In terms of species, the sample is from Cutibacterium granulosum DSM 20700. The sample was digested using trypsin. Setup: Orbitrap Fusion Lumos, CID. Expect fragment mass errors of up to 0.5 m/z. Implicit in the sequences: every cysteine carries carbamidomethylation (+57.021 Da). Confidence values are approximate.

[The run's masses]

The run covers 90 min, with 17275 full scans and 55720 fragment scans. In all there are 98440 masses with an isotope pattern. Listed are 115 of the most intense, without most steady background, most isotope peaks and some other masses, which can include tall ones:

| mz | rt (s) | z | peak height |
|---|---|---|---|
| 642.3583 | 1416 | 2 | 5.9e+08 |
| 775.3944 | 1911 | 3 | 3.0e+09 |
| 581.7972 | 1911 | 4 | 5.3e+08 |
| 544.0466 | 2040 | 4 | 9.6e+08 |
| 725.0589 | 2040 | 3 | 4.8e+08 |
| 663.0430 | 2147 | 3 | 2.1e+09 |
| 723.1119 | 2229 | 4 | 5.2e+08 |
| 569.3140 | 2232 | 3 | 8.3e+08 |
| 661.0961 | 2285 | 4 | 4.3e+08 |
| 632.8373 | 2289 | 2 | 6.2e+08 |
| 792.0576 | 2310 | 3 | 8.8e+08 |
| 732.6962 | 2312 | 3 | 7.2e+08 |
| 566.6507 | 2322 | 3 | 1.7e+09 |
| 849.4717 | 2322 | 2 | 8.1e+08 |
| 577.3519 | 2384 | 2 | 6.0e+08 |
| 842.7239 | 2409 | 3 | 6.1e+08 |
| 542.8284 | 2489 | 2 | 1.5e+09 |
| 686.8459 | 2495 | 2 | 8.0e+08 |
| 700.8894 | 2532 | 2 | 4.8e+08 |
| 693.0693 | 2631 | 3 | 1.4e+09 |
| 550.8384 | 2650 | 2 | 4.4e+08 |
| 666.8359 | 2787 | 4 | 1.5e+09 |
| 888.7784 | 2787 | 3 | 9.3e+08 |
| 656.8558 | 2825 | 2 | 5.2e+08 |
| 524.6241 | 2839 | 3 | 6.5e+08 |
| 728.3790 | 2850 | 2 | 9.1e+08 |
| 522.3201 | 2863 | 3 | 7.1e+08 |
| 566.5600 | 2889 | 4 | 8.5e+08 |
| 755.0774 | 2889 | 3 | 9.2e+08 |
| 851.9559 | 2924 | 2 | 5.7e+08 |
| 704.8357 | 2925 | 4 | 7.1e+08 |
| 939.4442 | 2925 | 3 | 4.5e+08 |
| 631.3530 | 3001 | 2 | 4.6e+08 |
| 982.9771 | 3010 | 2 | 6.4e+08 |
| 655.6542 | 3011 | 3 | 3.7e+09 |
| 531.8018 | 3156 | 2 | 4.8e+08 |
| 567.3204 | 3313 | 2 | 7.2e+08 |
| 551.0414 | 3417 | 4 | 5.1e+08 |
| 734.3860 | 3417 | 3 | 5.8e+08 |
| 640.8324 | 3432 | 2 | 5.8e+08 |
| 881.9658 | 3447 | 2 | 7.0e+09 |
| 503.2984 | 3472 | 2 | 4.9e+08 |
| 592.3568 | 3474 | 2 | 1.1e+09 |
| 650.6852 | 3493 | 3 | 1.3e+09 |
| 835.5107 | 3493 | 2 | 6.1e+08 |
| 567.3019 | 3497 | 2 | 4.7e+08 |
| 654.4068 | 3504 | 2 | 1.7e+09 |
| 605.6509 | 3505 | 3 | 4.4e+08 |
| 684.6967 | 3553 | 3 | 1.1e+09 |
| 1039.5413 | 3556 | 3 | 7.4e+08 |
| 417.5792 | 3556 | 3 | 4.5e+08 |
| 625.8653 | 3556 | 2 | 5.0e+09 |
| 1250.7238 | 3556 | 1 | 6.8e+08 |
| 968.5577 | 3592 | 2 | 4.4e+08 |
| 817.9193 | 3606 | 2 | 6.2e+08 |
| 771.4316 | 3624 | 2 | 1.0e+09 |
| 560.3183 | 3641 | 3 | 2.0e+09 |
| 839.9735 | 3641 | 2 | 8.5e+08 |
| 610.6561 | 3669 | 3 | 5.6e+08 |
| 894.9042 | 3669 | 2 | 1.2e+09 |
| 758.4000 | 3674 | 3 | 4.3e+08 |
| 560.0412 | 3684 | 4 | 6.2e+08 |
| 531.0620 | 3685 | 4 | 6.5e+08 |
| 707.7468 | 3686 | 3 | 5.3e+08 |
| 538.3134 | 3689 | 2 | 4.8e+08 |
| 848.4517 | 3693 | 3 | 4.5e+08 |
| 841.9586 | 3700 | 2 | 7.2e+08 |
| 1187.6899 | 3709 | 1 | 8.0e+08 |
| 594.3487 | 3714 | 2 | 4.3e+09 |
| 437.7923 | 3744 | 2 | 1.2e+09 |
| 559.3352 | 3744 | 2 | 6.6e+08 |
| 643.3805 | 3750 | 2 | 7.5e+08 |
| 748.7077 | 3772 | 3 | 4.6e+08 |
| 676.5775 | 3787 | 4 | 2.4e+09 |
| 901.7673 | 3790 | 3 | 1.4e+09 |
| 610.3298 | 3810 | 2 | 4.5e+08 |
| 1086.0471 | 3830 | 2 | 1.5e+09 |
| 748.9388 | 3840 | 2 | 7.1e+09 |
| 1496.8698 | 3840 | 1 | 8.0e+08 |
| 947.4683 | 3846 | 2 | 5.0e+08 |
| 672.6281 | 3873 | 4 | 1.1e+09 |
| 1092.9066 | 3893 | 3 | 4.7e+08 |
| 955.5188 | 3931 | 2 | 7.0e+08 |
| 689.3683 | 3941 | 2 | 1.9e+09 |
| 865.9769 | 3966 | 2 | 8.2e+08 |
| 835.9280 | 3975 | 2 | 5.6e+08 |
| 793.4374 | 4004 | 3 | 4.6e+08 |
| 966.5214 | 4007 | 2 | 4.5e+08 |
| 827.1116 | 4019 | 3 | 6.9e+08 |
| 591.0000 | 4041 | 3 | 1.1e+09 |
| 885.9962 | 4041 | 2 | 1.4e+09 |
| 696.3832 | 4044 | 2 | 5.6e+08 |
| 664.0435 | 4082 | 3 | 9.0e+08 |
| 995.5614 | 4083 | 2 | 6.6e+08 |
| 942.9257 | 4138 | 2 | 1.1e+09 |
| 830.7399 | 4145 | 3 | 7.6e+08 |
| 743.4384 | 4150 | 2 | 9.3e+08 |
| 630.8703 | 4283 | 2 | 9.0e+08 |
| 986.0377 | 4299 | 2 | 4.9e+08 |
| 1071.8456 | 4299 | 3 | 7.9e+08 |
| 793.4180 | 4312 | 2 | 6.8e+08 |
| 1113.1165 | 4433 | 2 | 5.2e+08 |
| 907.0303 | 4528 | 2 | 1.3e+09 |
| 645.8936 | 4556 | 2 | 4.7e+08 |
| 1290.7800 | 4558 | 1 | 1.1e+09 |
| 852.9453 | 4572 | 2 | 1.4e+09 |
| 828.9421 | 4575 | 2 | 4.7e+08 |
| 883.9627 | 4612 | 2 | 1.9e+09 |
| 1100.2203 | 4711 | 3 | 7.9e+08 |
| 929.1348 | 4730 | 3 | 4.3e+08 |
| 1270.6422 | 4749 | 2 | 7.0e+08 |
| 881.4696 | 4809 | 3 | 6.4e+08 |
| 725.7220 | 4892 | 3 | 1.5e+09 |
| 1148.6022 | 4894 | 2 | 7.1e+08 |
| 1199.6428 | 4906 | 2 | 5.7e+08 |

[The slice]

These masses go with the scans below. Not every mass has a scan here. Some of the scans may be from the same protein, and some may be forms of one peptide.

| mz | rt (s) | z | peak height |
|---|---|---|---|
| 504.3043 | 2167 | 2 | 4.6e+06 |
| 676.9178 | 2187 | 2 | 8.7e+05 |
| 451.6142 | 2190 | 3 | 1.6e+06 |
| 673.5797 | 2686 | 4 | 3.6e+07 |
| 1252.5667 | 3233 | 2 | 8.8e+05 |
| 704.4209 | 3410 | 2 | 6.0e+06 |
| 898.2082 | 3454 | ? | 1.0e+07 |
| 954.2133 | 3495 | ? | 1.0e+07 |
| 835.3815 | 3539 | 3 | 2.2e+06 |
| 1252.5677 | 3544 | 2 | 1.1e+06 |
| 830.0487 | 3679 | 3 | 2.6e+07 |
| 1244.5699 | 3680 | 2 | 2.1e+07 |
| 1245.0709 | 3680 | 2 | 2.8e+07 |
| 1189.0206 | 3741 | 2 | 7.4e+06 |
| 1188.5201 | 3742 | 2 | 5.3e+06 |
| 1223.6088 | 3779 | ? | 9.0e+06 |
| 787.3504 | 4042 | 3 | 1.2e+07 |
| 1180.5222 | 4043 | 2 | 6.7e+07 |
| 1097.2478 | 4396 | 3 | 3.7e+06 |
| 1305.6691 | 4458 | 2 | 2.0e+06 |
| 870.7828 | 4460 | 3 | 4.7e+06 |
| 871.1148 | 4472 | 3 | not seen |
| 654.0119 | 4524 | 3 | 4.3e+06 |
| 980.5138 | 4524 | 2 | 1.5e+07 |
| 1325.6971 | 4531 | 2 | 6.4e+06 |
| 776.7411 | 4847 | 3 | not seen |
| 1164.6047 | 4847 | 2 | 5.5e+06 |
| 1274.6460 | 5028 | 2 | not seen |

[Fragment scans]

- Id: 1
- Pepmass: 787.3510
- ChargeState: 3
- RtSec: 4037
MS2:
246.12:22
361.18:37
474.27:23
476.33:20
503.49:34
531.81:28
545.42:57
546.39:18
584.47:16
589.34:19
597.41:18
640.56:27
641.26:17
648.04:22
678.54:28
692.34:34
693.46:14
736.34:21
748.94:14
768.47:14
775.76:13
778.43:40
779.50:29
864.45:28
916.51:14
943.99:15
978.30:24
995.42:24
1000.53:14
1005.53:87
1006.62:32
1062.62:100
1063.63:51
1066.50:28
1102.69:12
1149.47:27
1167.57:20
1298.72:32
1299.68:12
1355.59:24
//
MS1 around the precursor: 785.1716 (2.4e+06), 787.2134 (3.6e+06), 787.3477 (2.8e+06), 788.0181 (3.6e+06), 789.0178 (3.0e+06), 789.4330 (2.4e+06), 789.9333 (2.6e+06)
Ions assigned: y10 at 1062.62, y9 at 1005.53, y5 at 545.42, y10 isotope at 1063.63, y3 at 361.18, y9²⁺ at 503.49, y6 at 692.34, y9 isotope at 1006.62, b10 at 1298.72, b6 at 864.45, b8 at 1066.50, b11²⁺ at 678.54, y10²⁺ at 531.81, b9-H2O at 1149.47, b11 at 1355.59, b7 at 995.42, y4 at 474.27, y2 at 246.12, y12²⁺ at 648.04, b5 at 736.34, b9 at 1167.57, y11²⁺ at 597.41, y5 isotope at 546.39, b9²⁺ at 584.47, b16²⁺ at 943.99, y6 isotope at 693.46, y14²⁺ at 748.94, b17²⁺ at 1000.53, b10 isotope at 1299.68
Leading candidate: WQEYEQMATMGPESFAIDAR
Assignment confidence: high
From: Pyruvate-flavodoxin oxidoreductase (L860_08700, A0A9X5R0A4)

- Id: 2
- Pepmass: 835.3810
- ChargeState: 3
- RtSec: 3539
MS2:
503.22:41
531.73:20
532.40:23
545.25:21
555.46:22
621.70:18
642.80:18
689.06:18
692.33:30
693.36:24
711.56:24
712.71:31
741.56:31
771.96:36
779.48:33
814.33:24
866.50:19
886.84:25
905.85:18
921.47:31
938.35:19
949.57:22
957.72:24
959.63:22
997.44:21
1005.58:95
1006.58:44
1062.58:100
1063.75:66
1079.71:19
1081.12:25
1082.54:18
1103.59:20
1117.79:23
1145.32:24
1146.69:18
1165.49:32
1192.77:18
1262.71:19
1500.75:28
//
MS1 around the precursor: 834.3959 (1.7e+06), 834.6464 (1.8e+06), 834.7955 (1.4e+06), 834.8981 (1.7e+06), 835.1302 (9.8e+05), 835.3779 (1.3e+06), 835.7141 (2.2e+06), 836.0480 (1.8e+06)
Compared with scan 1, the neutral mass is about 144.09 Da heavier. Shared peaks include scan 1's y5, y6, y9, y9²⁺, y10 and y10²⁺.
Ions assigned: y10 at 1062.58, y9 at 1005.58, y10 isotope at 1063.75, y9 isotope at 1006.58, y9²⁺ at 503.22, y7 at 779.48, b20²⁺ at 1165.49, b12-H2O²⁺ at 741.56, y6 at 692.33, b4-NH3 at 555.46, y5 at 545.25, y10²⁺ at 531.73
Leading candidate: KWQEYEQM[Oxidation]ATMGPESFAIDAR
Assignment confidence: low
Other contenders: KWQEYEQMATM[Oxidation]GPESFAIDAR - low
Localization is not certain.
From: Pyruvate-flavodoxin oxidoreductase (L860_08700, A0A9X5R0A4)

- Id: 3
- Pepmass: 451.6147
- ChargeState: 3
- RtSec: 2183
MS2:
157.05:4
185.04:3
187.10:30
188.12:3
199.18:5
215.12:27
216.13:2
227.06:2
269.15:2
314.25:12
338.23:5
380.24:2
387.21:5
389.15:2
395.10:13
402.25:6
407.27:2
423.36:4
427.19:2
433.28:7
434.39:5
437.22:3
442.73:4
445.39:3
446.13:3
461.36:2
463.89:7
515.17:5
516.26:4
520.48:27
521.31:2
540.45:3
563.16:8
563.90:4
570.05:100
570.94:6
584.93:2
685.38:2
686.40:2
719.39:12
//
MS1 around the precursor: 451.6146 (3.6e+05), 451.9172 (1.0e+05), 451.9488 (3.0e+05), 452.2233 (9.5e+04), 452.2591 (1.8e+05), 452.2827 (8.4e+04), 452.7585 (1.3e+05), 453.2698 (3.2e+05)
Ions assigned: y10²⁺ at 570.05, a2 at 187.10, b2 at 215.12, y9²⁺ at 520.48, b3 at 314.25, y8²⁺ at 463.89, y3 at 402.25, b5 at 540.45, y6 at 685.38
Leading candidate: TLVLIKPDAVQR
Assignment confidence: high
From: Nucleoside diphosphate kinase (ndk, U1F9D2)

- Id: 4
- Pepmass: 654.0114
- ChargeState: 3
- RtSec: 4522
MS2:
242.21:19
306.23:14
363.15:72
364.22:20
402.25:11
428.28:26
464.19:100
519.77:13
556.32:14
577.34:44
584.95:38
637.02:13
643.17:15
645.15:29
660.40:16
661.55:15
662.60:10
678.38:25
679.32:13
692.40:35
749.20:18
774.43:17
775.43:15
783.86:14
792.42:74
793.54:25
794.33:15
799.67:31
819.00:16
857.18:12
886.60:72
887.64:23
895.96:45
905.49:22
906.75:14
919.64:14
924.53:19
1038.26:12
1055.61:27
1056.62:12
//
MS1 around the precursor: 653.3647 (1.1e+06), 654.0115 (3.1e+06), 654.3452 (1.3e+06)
Ions assigned: y4 at 464.19, y7 at 792.42, y3 at 363.15, y18-H2O²⁺ at 886.60, y18²⁺ at 895.96, y5 at 577.34, b13²⁺ at 584.95, b15²⁺ at 692.40, b17²⁺ at 799.67, b12 at 1055.61, b5 at 428.28, y6 at 678.38, y7 isotope at 793.54, y8 at 905.49, y3 isotope at 364.22, b3 at 242.21, b16²⁺ at 749.20, y7-H2O at 774.43, y6-H2O at 660.40, b18-H2O²⁺ at 819.00, b7 at 556.32, y2 at 306.23, y6 isotope at 679.32, b12 isotope at 1056.62
Leading candidate: AVADAGADGLTLINTLTGMR
Assignment confidence: high
From: Dihydroorotate dehydrogenase (pyrD, A0A9X5LSU0)

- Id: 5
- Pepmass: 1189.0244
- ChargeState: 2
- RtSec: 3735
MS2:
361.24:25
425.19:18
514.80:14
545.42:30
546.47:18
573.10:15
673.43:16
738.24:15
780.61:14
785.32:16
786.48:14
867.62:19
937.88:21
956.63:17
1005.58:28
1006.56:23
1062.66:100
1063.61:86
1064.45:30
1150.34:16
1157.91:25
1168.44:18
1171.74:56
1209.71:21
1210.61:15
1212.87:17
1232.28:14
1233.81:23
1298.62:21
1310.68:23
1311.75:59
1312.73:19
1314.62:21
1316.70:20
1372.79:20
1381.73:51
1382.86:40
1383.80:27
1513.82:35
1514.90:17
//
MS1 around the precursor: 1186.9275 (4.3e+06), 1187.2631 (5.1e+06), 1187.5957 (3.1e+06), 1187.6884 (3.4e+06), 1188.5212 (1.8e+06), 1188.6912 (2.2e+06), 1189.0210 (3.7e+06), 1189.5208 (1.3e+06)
Ions assigned: y10 at 1062.66, y10 isotope at 1063.61, y13 at 1381.73, y13 isotope at 1382.86, y5 at 545.42, y9 at 1005.58, y3 at 361.24, y12 at 1310.68, y11 at 1209.71, b10 at 1314.62, y11 isotope at 1210.61
Leading candidate: WQEYEQMATM[Oxidation]GPESFAIDAR at M+1
Assignment confidence: fairly high
From: Pyruvate-flavodoxin oxidoreductase (L860_08700, A0A9X5R0A4)

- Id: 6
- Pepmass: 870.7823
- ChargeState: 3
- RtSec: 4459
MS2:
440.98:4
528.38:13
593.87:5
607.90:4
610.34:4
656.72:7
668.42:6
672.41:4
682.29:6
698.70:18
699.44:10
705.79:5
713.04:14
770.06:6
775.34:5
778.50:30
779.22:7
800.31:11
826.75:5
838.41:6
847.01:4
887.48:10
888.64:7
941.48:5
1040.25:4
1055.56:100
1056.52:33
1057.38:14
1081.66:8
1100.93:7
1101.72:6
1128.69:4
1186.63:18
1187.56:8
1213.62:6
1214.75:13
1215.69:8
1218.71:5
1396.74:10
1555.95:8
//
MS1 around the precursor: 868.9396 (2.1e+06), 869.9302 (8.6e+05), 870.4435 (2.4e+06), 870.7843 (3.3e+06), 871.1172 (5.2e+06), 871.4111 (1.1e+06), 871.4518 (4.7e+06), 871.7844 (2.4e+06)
Ions assigned: y10 at 1055.56, y10 isotope at 1056.52, b15²⁺ at 778.50, y13²⁺ at 698.70, y11 at 1186.63, b14²⁺ at 713.04, y10²⁺ at 528.38, b12 at 1214.75, y7 at 800.31, y8 at 887.48, y13 at 1396.74, b15 at 1555.95, b12 isotope at 1215.69, y11 isotope at 1187.56, b13²⁺ at 656.72, y23²⁺ at 1213.62, b24²⁺ at 1218.71, y9-NH3 at 941.48, y11²⁺ at 593.87, b12²⁺ at 607.90
Leading candidate: LAVHLPGLDLANPIMPASGCFGFGR
Assignment confidence: fairly high
From: Dihydroorotate dehydrogenase (pyrD, A0A9X5LSU0)

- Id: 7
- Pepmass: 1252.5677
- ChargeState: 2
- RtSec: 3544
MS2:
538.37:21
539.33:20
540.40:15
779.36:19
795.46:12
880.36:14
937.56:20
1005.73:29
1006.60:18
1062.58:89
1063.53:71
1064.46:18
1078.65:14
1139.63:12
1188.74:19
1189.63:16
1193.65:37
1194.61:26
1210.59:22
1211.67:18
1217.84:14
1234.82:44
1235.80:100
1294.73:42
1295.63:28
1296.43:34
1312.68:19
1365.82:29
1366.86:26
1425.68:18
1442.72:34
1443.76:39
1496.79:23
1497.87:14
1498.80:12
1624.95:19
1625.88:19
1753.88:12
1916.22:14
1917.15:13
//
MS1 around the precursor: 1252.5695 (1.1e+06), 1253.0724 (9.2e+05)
Compared with scan 1, this peptide measures about 144.09 Da heavier. Shared peaks include scan 1's y9 and y10. Moved by the same mass: that scan's b5 to 880.36 (b6 here), b7 to 1139.63 (b8 here), b8 to 1210.59 (b9 here), b10 to 1442.72 (b11 here).
Ions assigned: y10 at 1062.58, y10 isotope at 1063.53, y12 at 1294.73, y11 at 1193.65, b11 at 1442.72, y9 at 1005.73, y13 at 1365.82, y12 isotope at 1295.63, y11 isotope at 1194.61, y13 isotope at 1366.86, y14 at 1496.79, b9 at 1210.59, y7 at 779.36, y15 at 1624.95, y20²⁺ at 1188.74, y15 isotope at 1625.88, b9 isotope at 1211.67, y9 isotope at 1006.60, b11-NH3 at 1425.68, y14 isotope at 1497.87, y19-H2O²⁺ at 1078.65, b6 at 880.36, b8 at 1139.63, y16 at 1753.88
Leading candidate: KW[Oxidation]QEYEQMATMGPESFAIDAR
Assignment confidence: fairly high
Other contenders: KWQEYEQM[Oxidation]ATMGPESFAIDAR - very low
Localization is not certain.
From: Pyruvate-flavodoxin oxidoreductase (L860_08700, A0A9X5R0A4)

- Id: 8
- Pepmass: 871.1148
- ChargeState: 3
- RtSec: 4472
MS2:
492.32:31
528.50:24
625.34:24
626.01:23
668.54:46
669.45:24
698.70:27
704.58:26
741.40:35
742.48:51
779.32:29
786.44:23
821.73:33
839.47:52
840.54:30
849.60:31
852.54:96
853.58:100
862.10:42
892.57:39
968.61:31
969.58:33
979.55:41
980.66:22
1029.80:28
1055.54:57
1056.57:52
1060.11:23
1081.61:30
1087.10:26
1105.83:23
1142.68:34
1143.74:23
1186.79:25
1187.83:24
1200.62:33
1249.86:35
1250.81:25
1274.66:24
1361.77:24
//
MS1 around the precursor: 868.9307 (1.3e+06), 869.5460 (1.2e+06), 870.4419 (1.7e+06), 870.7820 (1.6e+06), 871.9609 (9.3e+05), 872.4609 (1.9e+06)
Ions assigned: y10 at 1055.54, y24²⁺ at 1249.86, b15²⁺ at 779.32, b10 at 1029.80, y13²⁺ at 698.70, y21-H2O²⁺ at 1087.10, b14-H2O²⁺ at 704.58, y10²⁺ at 528.50
Leading candidate: LAVHLPGLDLAN[Deamidated]PIMPASGCFGFGR
Assignment confidence: very low
Other contenders: LAVHLPGLDLANPIMPASGCFGFGR at M+1 - very low
The extra dalton could be deamidation or an isotope peak.
From: Dihydroorotate dehydrogenase (pyrD, A0A9X5LSU0), if the peptide is right

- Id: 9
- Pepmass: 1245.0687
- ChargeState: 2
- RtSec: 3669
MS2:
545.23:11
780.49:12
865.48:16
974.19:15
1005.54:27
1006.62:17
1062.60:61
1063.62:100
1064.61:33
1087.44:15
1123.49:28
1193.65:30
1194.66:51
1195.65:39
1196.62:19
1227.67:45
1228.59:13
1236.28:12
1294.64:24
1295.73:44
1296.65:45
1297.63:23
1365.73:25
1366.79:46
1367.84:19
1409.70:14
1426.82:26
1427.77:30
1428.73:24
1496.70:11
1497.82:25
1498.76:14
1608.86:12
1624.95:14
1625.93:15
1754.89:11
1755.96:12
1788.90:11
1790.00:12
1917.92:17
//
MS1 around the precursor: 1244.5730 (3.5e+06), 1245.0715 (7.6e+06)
Ions assigned: y10 at 1062.60, b9 at 1194.66, b10 isotope at 1296.65, b10 at 1295.73, b9 isotope at 1195.65, y11 at 1193.65, b8 at 1123.49, y9 at 1005.54, b11 at 1426.82, y13 at 1365.73, y12 at 1294.64, y9 isotope at 1006.62, y19²⁺ at 1087.44, y15 isotope at 1625.93, b11-NH3 at 1409.70, y15 at 1624.95, y5 at 545.23, y14 at 1496.70
Leading candidate: KWQEYEQMATMGPESFAIDAR at M+1
Assignment confidence: fairly high
From: Pyruvate-flavodoxin oxidoreductase (L860_08700, A0A9X5R0A4)

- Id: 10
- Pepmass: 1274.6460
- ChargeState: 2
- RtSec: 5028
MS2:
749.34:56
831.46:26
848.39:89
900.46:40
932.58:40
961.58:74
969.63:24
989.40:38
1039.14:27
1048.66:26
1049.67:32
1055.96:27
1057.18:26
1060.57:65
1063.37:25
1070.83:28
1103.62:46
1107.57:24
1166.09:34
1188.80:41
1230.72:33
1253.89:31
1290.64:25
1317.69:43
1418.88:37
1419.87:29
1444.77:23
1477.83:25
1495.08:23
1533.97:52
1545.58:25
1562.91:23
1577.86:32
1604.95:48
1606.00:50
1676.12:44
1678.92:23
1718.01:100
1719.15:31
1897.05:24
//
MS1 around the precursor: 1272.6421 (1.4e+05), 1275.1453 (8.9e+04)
Ions assigned: no assignments
Leading candidate: unknown

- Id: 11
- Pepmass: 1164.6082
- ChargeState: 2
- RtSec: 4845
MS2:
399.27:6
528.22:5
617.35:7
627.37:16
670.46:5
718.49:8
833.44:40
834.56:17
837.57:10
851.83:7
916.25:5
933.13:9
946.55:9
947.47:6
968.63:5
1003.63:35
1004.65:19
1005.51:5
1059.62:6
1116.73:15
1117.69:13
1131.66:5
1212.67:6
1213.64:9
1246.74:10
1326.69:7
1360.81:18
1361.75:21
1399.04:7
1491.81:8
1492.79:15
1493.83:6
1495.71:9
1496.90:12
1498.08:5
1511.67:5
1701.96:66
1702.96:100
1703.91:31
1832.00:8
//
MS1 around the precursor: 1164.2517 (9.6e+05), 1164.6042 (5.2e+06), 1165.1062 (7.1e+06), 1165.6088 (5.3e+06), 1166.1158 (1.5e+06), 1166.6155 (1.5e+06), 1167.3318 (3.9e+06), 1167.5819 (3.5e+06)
Ions assigned: y15 at 1701.96, y7 at 833.44, y9 at 1003.63, y9 isotope at 1004.65, y12 at 1360.81, y7 isotope at 834.56, b6 at 627.37, y10 at 1116.73, y10 isotope at 1117.69, b8 at 837.57, y8 at 946.55, b14 at 1495.71, y6 at 718.49, y13 at 1491.81, y5 at 617.35, y15²⁺ at 851.83, y8 isotope at 947.47, b11 at 1212.67, b9 at 968.63, y16²⁺ at 916.25
Leading candidate: IVDGLEPLMDELGIDTLESLR
Assignment confidence: high
From: Dihydroorotate dehydrogenase (pyrD, A0A9X5LSU0)

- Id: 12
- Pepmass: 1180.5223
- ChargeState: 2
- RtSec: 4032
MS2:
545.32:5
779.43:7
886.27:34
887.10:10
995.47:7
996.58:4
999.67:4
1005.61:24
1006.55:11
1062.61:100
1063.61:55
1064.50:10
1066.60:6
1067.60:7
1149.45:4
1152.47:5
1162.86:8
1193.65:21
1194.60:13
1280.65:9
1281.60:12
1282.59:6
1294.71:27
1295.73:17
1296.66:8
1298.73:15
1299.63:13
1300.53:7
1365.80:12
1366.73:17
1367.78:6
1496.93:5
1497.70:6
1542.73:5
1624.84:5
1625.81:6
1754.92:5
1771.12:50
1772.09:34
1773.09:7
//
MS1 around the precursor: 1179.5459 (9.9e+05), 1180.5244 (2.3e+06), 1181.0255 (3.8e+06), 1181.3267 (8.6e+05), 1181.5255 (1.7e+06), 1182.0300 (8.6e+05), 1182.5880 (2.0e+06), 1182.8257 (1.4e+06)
The same neutral mass as scan 1, at another charge and at about the same time. Recurring here: that scan's b7, b8, b10, y5, y9 and y10.
Ions assigned: y10 at 1062.61, y10 isotope at 1063.61, y12 at 1294.71, y9 at 1005.61, y11 at 1193.65, y12 isotope at 1295.73, b10 at 1298.73, y11 isotope at 1194.60, b10 isotope at 1299.63, y13 at 1365.80, b10-NH3 at 1281.60, y9 isotope at 1006.55, b10-H2O at 1280.65, b7 at 995.47, y7 at 779.43, b10-NH3 isotope at 1282.59, b8 at 1066.60, y15 isotope at 1625.81, y5 at 545.32, y15 at 1624.84, y14 at 1496.93, b7 isotope at 996.58, b9-H2O at 1149.45
Leading candidate: WQEYEQMATMGPESFAIDAR
Assignment confidence: fairly high
From: Pyruvate-flavodoxin oxidoreductase (L860_08700, A0A9X5R0A4)

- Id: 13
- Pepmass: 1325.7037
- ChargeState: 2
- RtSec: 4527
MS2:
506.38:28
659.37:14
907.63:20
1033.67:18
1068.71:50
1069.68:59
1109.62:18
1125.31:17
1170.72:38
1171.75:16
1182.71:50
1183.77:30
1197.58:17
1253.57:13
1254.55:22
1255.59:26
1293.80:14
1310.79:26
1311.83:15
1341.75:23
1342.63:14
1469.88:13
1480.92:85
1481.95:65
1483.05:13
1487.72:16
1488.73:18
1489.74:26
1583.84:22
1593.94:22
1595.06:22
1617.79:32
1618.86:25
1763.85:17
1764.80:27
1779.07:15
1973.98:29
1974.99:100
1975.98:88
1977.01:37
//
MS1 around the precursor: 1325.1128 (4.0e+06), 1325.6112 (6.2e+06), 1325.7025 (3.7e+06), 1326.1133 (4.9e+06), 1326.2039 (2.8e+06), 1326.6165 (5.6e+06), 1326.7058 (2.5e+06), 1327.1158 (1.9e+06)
Ions assigned: y14 at 1480.92, y14 isotope at 1481.95, y11 at 1182.71, y10 at 1068.71, b12 at 1170.72, y11 isotope at 1183.77, y12 at 1310.79, y15 at 1593.94, y15 isotope at 1595.06, b12 isotope at 1171.75, y12 isotope at 1311.83, y17 at 1779.07, y12-NH3 at 1293.80
Leading candidate: VAESPSGMLNAIGLQNPGLDVVLAER
Assignment confidence: low
From: Dihydroorotate dehydrogenase (pyrD, A0A9X5LSU0), if the peptide is right

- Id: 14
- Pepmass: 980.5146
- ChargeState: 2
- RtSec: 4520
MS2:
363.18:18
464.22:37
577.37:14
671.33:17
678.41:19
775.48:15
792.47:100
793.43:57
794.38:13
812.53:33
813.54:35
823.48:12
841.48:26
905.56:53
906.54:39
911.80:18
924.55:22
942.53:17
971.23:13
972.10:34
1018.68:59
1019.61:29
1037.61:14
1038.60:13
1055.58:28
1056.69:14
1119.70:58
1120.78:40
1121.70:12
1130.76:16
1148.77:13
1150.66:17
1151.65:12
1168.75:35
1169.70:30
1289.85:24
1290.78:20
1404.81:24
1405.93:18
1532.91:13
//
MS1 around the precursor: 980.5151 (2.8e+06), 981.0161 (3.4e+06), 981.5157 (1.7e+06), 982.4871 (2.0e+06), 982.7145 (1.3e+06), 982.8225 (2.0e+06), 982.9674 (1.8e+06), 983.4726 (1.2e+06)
The same neutral mass as scan 4, at another charge and at about the same time. The peaks in common include that scan's b12, y3, y4, y5, y6, y7 and y8.
Ions assigned: y7 at 792.47, y9 at 1018.68, y10 at 1119.70, y7 isotope at 793.43, y8 at 905.56, y10 isotope at 1120.78, y8 isotope at 906.54, y4 at 464.22, b13 at 1168.75, b13 isotope at 1169.70, y9 isotope at 1019.61, b12 at 1055.58, b10 at 841.48, y13 at 1404.81, y12 at 1289.85, b11-H2O at 924.55, y12 isotope at 1290.78, y6 at 678.41, y13 isotope at 1405.93, y3 at 363.18, b11 at 942.53, b8 at 671.33, b13-H2O at 1150.66, y7-NH3 at 775.48, b12-H2O at 1037.61, y5 at 577.37, b12 isotope at 1056.69, y15 at 1532.91, b10-H2O at 823.48, b13-H2O isotope at 1151.65
Leading candidate: AVADAGADGLTLINTLTGMR
Assignment confidence: high
From: Dihydroorotate dehydrogenase (pyrD, A0A9X5LSU0)

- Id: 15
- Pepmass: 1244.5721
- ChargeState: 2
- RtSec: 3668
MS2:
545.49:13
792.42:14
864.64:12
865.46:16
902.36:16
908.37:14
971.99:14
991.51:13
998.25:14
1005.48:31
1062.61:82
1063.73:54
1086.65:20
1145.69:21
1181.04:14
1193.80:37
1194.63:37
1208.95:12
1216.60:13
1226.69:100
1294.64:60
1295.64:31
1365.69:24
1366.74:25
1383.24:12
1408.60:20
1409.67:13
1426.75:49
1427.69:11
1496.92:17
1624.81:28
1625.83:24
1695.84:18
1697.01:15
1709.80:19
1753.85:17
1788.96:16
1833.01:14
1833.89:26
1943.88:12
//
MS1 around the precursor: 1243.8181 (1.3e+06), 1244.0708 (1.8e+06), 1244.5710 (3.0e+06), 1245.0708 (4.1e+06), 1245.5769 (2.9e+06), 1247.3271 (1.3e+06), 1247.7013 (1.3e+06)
Compared with scan 7, this peptide measures about 15.99 Da lighter. Recurring here: that scan's y9, y10, y11, y12, y13, y14, y15 and y16. Shifted by that mass: scan 7's b6 to 864.64, b11 to 1426.75.
Ions assigned: y10 at 1062.61, y12 at 1294.64, y10 isotope at 1063.73, b11 at 1426.75, y11 at 1193.80, y9 at 1005.48, y15 at 1624.81, y13 isotope at 1366.74, y15 isotope at 1625.83, y13 at 1365.69, b11-H2O at 1408.60, b14 at 1709.80, y14 at 1496.92, y16 at 1753.85, y8 at 908.37, y5 at 545.49, b6 at 864.64, b16 at 1943.88, b11 isotope at 1427.69
Leading candidate: KWQEYEQMATMGPESFAIDAR
Assignment confidence: high
From: Pyruvate-flavodoxin oxidoreductase (L860_08700, A0A9X5R0A4)

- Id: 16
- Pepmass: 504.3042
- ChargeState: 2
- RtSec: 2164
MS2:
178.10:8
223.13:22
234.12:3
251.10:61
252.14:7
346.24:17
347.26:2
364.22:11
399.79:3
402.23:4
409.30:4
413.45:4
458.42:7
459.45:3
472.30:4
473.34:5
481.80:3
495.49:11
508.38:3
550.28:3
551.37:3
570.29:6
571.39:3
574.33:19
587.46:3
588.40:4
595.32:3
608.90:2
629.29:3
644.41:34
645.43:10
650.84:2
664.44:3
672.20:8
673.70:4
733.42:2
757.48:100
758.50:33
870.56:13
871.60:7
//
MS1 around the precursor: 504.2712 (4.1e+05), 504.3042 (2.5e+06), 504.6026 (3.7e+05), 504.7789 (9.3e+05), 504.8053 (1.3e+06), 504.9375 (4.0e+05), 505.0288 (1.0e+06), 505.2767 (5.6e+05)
Ions assigned: y7 at 757.48, b2 at 251.10, y6 at 644.41, y7 isotope at 758.50, a2 at 223.13, b3-H2O at 346.24, y8 at 870.56, b3 at 364.22, precursor-H2O²⁺ at 495.49, y8 isotope at 871.60, y4 at 458.42, y5-NH3 at 570.29, b5 at 550.28, y5 at 587.46, y5-NH3 isotope at 571.39
Leading candidate: HLIGEIIGR
Assignment confidence: high
From: Nucleoside diphosphate kinase (ndk, U1F9D2)

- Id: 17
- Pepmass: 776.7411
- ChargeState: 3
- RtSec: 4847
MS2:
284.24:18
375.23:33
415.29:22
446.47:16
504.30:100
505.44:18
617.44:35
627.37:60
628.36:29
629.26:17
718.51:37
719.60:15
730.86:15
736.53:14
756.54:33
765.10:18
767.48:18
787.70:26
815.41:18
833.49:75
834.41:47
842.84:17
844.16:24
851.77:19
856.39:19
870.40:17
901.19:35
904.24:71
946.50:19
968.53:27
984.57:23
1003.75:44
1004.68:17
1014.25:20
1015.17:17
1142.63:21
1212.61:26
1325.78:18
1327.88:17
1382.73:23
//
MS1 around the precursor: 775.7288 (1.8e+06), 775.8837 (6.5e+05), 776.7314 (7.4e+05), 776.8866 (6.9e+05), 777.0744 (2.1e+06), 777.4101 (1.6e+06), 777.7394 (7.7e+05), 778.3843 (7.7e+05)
Same neutral mass as scan 11, at another charge and at about the same time. Recurring here: scan 11's b9, b11, y5, y6, y7, y8, y9 and y15²⁺.
Ions assigned: y4 at 504.30, y7 at 833.49, b17-H2O²⁺ at 904.24, b6 at 627.37, y7 isotope at 834.41, y9 at 1003.75, y6 at 718.51, y5 at 617.44, y3 at 375.23, b6 isotope at 628.36, b9 at 968.53, b11 at 1212.61, b13 at 1382.73, b16²⁺ at 856.39, y15²⁺ at 851.77, y8 at 946.50, y7-H2O at 815.41, b12 at 1325.78, y4 isotope at 505.44, y9 isotope at 1004.68, y6 isotope at 719.60
Leading candidate: IVDGLEPLMDELGIDTLESLR
Assignment confidence: high
From: Dihydroorotate dehydrogenase (pyrD, A0A9X5LSU0)

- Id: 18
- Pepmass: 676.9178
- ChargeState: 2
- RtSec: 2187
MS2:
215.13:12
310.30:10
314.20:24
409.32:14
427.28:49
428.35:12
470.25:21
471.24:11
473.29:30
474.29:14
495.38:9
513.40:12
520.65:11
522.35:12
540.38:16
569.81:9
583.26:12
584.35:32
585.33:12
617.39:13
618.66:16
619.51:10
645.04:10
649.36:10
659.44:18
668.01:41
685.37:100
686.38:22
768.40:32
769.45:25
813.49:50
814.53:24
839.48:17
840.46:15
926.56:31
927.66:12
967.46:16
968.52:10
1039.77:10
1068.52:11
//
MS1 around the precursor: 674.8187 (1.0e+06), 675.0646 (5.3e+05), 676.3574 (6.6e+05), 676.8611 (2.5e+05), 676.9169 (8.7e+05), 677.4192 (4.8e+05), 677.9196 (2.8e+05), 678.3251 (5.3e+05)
The same neutral mass as scan 3, at another charge and at about the same time. The peaks in common include scan 3's b2, b3, b5, y6 and y10²⁺.
Ions assigned: y6 at 685.37, y7 at 813.49, b4 at 427.28, precursor-H2O²⁺ at 668.01, y8 at 926.56, y4 at 473.29, b3 at 314.20, y7 isotope at 814.53, y6 isotope at 686.38, b5 at 540.38, b4-H2O at 409.32, b4 isotope at 428.35, b5-H2O at 522.35, y8 isotope at 927.66, b2 at 215.13, y9 at 1039.77, y10²⁺ at 569.81
Leading candidate: TLVLIKPDAVQR
Assignment confidence: high
From: Nucleoside diphosphate kinase (ndk, U1F9D2)

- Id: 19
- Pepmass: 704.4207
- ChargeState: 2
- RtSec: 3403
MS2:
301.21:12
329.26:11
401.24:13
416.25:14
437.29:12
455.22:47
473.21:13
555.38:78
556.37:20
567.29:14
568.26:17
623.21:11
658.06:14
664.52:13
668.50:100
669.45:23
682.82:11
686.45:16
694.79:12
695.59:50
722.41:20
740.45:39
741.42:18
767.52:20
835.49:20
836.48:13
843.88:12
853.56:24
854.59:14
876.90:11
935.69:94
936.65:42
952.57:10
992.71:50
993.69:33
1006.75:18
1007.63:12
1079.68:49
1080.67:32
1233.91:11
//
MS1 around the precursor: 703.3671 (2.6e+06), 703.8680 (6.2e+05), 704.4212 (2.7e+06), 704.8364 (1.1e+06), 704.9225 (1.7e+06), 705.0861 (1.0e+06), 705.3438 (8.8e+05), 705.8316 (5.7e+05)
Ions assigned: y6 at 668.50, y9 at 935.69, y5 at 555.38, precursor-H2O²⁺ at 695.59, y10 at 992.71, y11 at 1079.68, b6-H2O at 455.22, y9 isotope at 936.65, b9 at 740.45, y10 isotope at 993.69, y11 isotope at 1080.67, b10 at 853.56, y6 isotope at 669.45, y7 at 767.52, b10-H2O at 835.49, y5 isotope at 556.37, b9-H2O at 722.41, b9 isotope at 741.42, b5 at 416.25, b10 isotope at 854.59, b10-H2O isotope at 836.48, b6 at 473.21, a4 at 301.21, b14 at 1233.91, b4 at 329.26
Leading candidate: TGGLSGPAVLPIAVR
Assignment confidence: high
From: Dihydroorotate dehydrogenase (pyrD, A0A9X5LSU0)

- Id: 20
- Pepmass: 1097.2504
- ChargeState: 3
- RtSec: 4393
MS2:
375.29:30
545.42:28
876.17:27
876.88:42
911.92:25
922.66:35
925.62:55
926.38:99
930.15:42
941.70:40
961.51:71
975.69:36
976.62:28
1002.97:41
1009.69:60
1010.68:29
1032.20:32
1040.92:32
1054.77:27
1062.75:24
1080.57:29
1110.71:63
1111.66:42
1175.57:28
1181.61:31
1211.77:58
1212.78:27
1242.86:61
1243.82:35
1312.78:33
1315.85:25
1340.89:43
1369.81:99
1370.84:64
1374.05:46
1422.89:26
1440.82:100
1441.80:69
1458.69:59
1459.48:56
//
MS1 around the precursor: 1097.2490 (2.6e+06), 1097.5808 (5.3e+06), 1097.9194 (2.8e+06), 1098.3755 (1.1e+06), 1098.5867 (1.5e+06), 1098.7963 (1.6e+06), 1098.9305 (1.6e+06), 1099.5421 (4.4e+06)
Ions assigned: y14 at 1440.82, y13 at 1369.81, b18²⁺ at 961.51, y14 isotope at 1441.80, y13 isotope at 1370.84, y10 at 1110.71, b11 at 1242.86, y9 at 1009.69, b28²⁺ at 1458.69, y11 at 1211.77, b17²⁺ at 925.62, y10 isotope at 1111.66, b8 at 975.69, y8 at 922.66, b11 isotope at 1243.82, y12 at 1312.78, y3 at 375.29, y9 isotope at 1010.68, b8 isotope at 976.62, y5 at 545.42, y11 isotope at 1212.78, b9-H2O at 1054.77, b16²⁺ at 876.17, y14-H2O at 1422.89
Leading candidate: LPWLEQHAPGLPIIANVAGTTTSDYVAVAER
Assignment confidence: fairly high
From: Dihydroorotate dehydrogenase (pyrD, A0A9X5LSU0)

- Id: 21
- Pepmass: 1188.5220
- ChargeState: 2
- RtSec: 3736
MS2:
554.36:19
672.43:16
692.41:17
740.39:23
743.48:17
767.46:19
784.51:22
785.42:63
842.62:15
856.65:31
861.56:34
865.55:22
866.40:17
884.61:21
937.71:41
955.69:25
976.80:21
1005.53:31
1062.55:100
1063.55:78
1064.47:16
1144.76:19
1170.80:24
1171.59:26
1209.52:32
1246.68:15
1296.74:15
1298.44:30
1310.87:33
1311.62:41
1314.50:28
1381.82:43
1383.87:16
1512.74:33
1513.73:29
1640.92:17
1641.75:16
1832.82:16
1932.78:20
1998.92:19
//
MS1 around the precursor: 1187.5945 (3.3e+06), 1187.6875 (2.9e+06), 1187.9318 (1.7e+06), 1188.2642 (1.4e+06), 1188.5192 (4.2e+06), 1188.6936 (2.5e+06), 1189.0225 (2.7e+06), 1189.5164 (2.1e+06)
Relative to scan 1, the neutral mass is about 16.00 Da heavier. Recurring here: scan 1's y6, y9 and y10. Shifted by that mass: scan 1's b10 to 1314.50.
Ions assigned: y10 at 1062.55, y10 isotope at 1063.55, y13 at 1381.82, y14 at 1512.74, y12 at 1310.87, y11 at 1209.52, y9 at 1005.53, y14 isotope at 1513.73, b10 at 1314.50, y17 at 1932.78, b17-NH3 at 1998.92, y15 at 1640.92, y6 at 692.41, y15 isotope at 1641.75
Leading candidate: WQEYEQMATM[Oxidation]GPESFAIDAR
Assignment confidence: fairly high
From: Pyruvate-flavodoxin oxidoreductase (L860_08700, A0A9X5R0A4)

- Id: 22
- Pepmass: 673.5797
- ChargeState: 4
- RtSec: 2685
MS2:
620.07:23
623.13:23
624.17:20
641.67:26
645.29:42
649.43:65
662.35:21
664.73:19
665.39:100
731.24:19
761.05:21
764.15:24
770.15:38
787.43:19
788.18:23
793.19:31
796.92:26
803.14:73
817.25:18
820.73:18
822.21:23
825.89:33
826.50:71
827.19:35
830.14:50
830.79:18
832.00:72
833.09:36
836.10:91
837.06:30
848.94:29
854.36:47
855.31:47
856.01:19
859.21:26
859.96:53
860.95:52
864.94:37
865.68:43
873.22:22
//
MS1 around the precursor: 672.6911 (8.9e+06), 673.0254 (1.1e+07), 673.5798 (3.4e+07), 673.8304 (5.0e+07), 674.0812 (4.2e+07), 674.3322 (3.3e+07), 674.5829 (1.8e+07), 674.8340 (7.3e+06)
Ions assigned: no assignments
Leading candidate: unknown

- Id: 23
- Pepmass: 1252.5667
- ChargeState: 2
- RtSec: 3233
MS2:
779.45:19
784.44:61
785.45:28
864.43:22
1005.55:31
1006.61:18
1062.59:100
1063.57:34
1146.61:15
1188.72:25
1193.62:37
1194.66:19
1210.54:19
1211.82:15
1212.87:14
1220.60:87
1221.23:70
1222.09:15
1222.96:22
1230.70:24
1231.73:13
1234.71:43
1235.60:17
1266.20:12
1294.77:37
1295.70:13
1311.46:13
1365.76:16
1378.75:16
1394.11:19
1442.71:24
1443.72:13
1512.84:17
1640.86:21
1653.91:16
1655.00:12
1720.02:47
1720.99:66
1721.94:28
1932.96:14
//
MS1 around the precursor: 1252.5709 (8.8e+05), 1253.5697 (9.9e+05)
Same precursor as scan 7, but 5 min earlier. A modification may sit on another residue here, which would move the fragments between the two sites. Shared peaks include scan 7's b11, y7, y9, y10, y11, y12, y13 and y20²⁺.
Ions assigned: y10 at 1062.59, y11 at 1193.62, y12 at 1294.77, y10 isotope at 1063.57, y9 at 1005.55, y20²⁺ at 1188.72, b11 at 1442.71, b6 at 864.43, y15 at 1640.86, b9 at 1210.54, y7 at 779.45, y11 isotope at 1194.66, y9 isotope at 1006.61, y14 at 1512.84, y13 at 1365.76, y17 at 1932.96, y12 isotope at 1295.70, b11 isotope at 1443.72
Leading candidate: KWQEYEQM[Oxidation]ATMGPESFAIDAR
Assignment confidence: high
From: Pyruvate-flavodoxin oxidoreductase (L860_08700, A0A9X5R0A4)

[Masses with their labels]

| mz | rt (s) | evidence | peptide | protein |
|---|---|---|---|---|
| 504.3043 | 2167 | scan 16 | HLIGEIIGR | ndk |
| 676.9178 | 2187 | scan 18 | TLVLIKPDAVQR | ndk |
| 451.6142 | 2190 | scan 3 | TLVLIKPDAVQR | ndk |
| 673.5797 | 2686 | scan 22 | not assigned | - |
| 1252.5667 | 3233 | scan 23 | KWQEYEQM[Oxidation]ATMGPESFAIDAR | Pyruvate-flavodoxin oxidoreductase (A0A9X5R0A4) |
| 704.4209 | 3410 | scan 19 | TGGLSGPAVLPIAVR | pyrD |
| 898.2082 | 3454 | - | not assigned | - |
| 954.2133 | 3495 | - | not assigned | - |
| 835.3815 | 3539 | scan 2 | KWQEYEQM[Oxidation]ATMGPESFAIDAR (site uncertain) | Pyruvate-flavodoxin oxidoreductase (A0A9X5R0A4) |
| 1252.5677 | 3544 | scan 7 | KW[Oxidation]QEYEQMATMGPESFAIDAR (site uncertain) | Pyruvate-flavodoxin oxidoreductase (A0A9X5R0A4) |
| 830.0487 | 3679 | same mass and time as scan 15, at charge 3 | KWQEYEQMATMGPESFAIDAR | Pyruvate-flavodoxin oxidoreductase (A0A9X5R0A4) |
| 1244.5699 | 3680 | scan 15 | KWQEYEQMATMGPESFAIDAR | Pyruvate-flavodoxin oxidoreductase (A0A9X5R0A4) |
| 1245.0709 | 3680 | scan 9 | KWQEYEQMATMGPESFAIDAR at M+1 | Pyruvate-flavodoxin oxidoreductase (A0A9X5R0A4) |
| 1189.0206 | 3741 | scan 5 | WQEYEQMATM[Oxidation]GPESFAIDAR at M+1 | Pyruvate-flavodoxin oxidoreductase (A0A9X5R0A4) |
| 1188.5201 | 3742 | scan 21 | WQEYEQMATM[Oxidation]GPESFAIDAR | Pyruvate-flavodoxin oxidoreductase (A0A9X5R0A4) |
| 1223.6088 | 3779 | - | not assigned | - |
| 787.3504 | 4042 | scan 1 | WQEYEQMATMGPESFAIDAR | Pyruvate-flavodoxin oxidoreductase (A0A9X5R0A4) |
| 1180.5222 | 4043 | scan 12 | WQEYEQMATMGPESFAIDAR | Pyruvate-flavodoxin oxidoreductase (A0A9X5R0A4) |
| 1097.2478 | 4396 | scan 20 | LPWLEQHAPGLPIIANVAGTTTSDYVAVAER | pyrD |
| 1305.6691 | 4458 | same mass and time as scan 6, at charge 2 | LAVHLPGLDLANPIMPASGCFGFGR | pyrD |
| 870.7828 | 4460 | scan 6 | LAVHLPGLDLANPIMPASGCFGFGR | pyrD |
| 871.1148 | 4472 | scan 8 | LAVHLPGLDLAN[Deamidated]PIMPASGCFGFGR (only a guess) | pyrD, if the peptide is right |
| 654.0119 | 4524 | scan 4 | AVADAGADGLTLINTLTGMR | pyrD |
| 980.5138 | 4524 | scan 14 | AVADAGADGLTLINTLTGMR | pyrD |
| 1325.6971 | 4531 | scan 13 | VAESPSGMLNAIGLQNPGLDVVLAER (uncertain) | pyrD, if the peptide is right |
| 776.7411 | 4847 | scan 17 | IVDGLEPLMDELGIDTLESLR | pyrD |
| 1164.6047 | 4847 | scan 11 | IVDGLEPLMDELGIDTLESLR | pyrD |
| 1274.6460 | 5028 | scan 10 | not assigned | - |

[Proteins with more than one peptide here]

- Scans 1, 2, 5, 7, 9, 12, 15, 21 and 23: 2 peptides of Pyruvate-flavodoxin oxidoreductase (L860_08700, A0A9X5R0A4). These scans cover residues 1168-1188 of its 1199 residues.
- Scans 3, 16 and 18: 2 peptides of Nucleoside diphosphate kinase (ndk, U1F9D2). These scans cover residues 7-27 of its 141 residues.
- Scans 4, 6, 11, 14, 17, 19 and 20: 5 peptides of Dihydroorotate dehydrogenase (pyrD, A0A9X5LSU0). These scans cover residues 5-29, 87-117, 182-201, 215-229 and 281-301 of its 310 residues. Scans 8 and 13 may belong here too.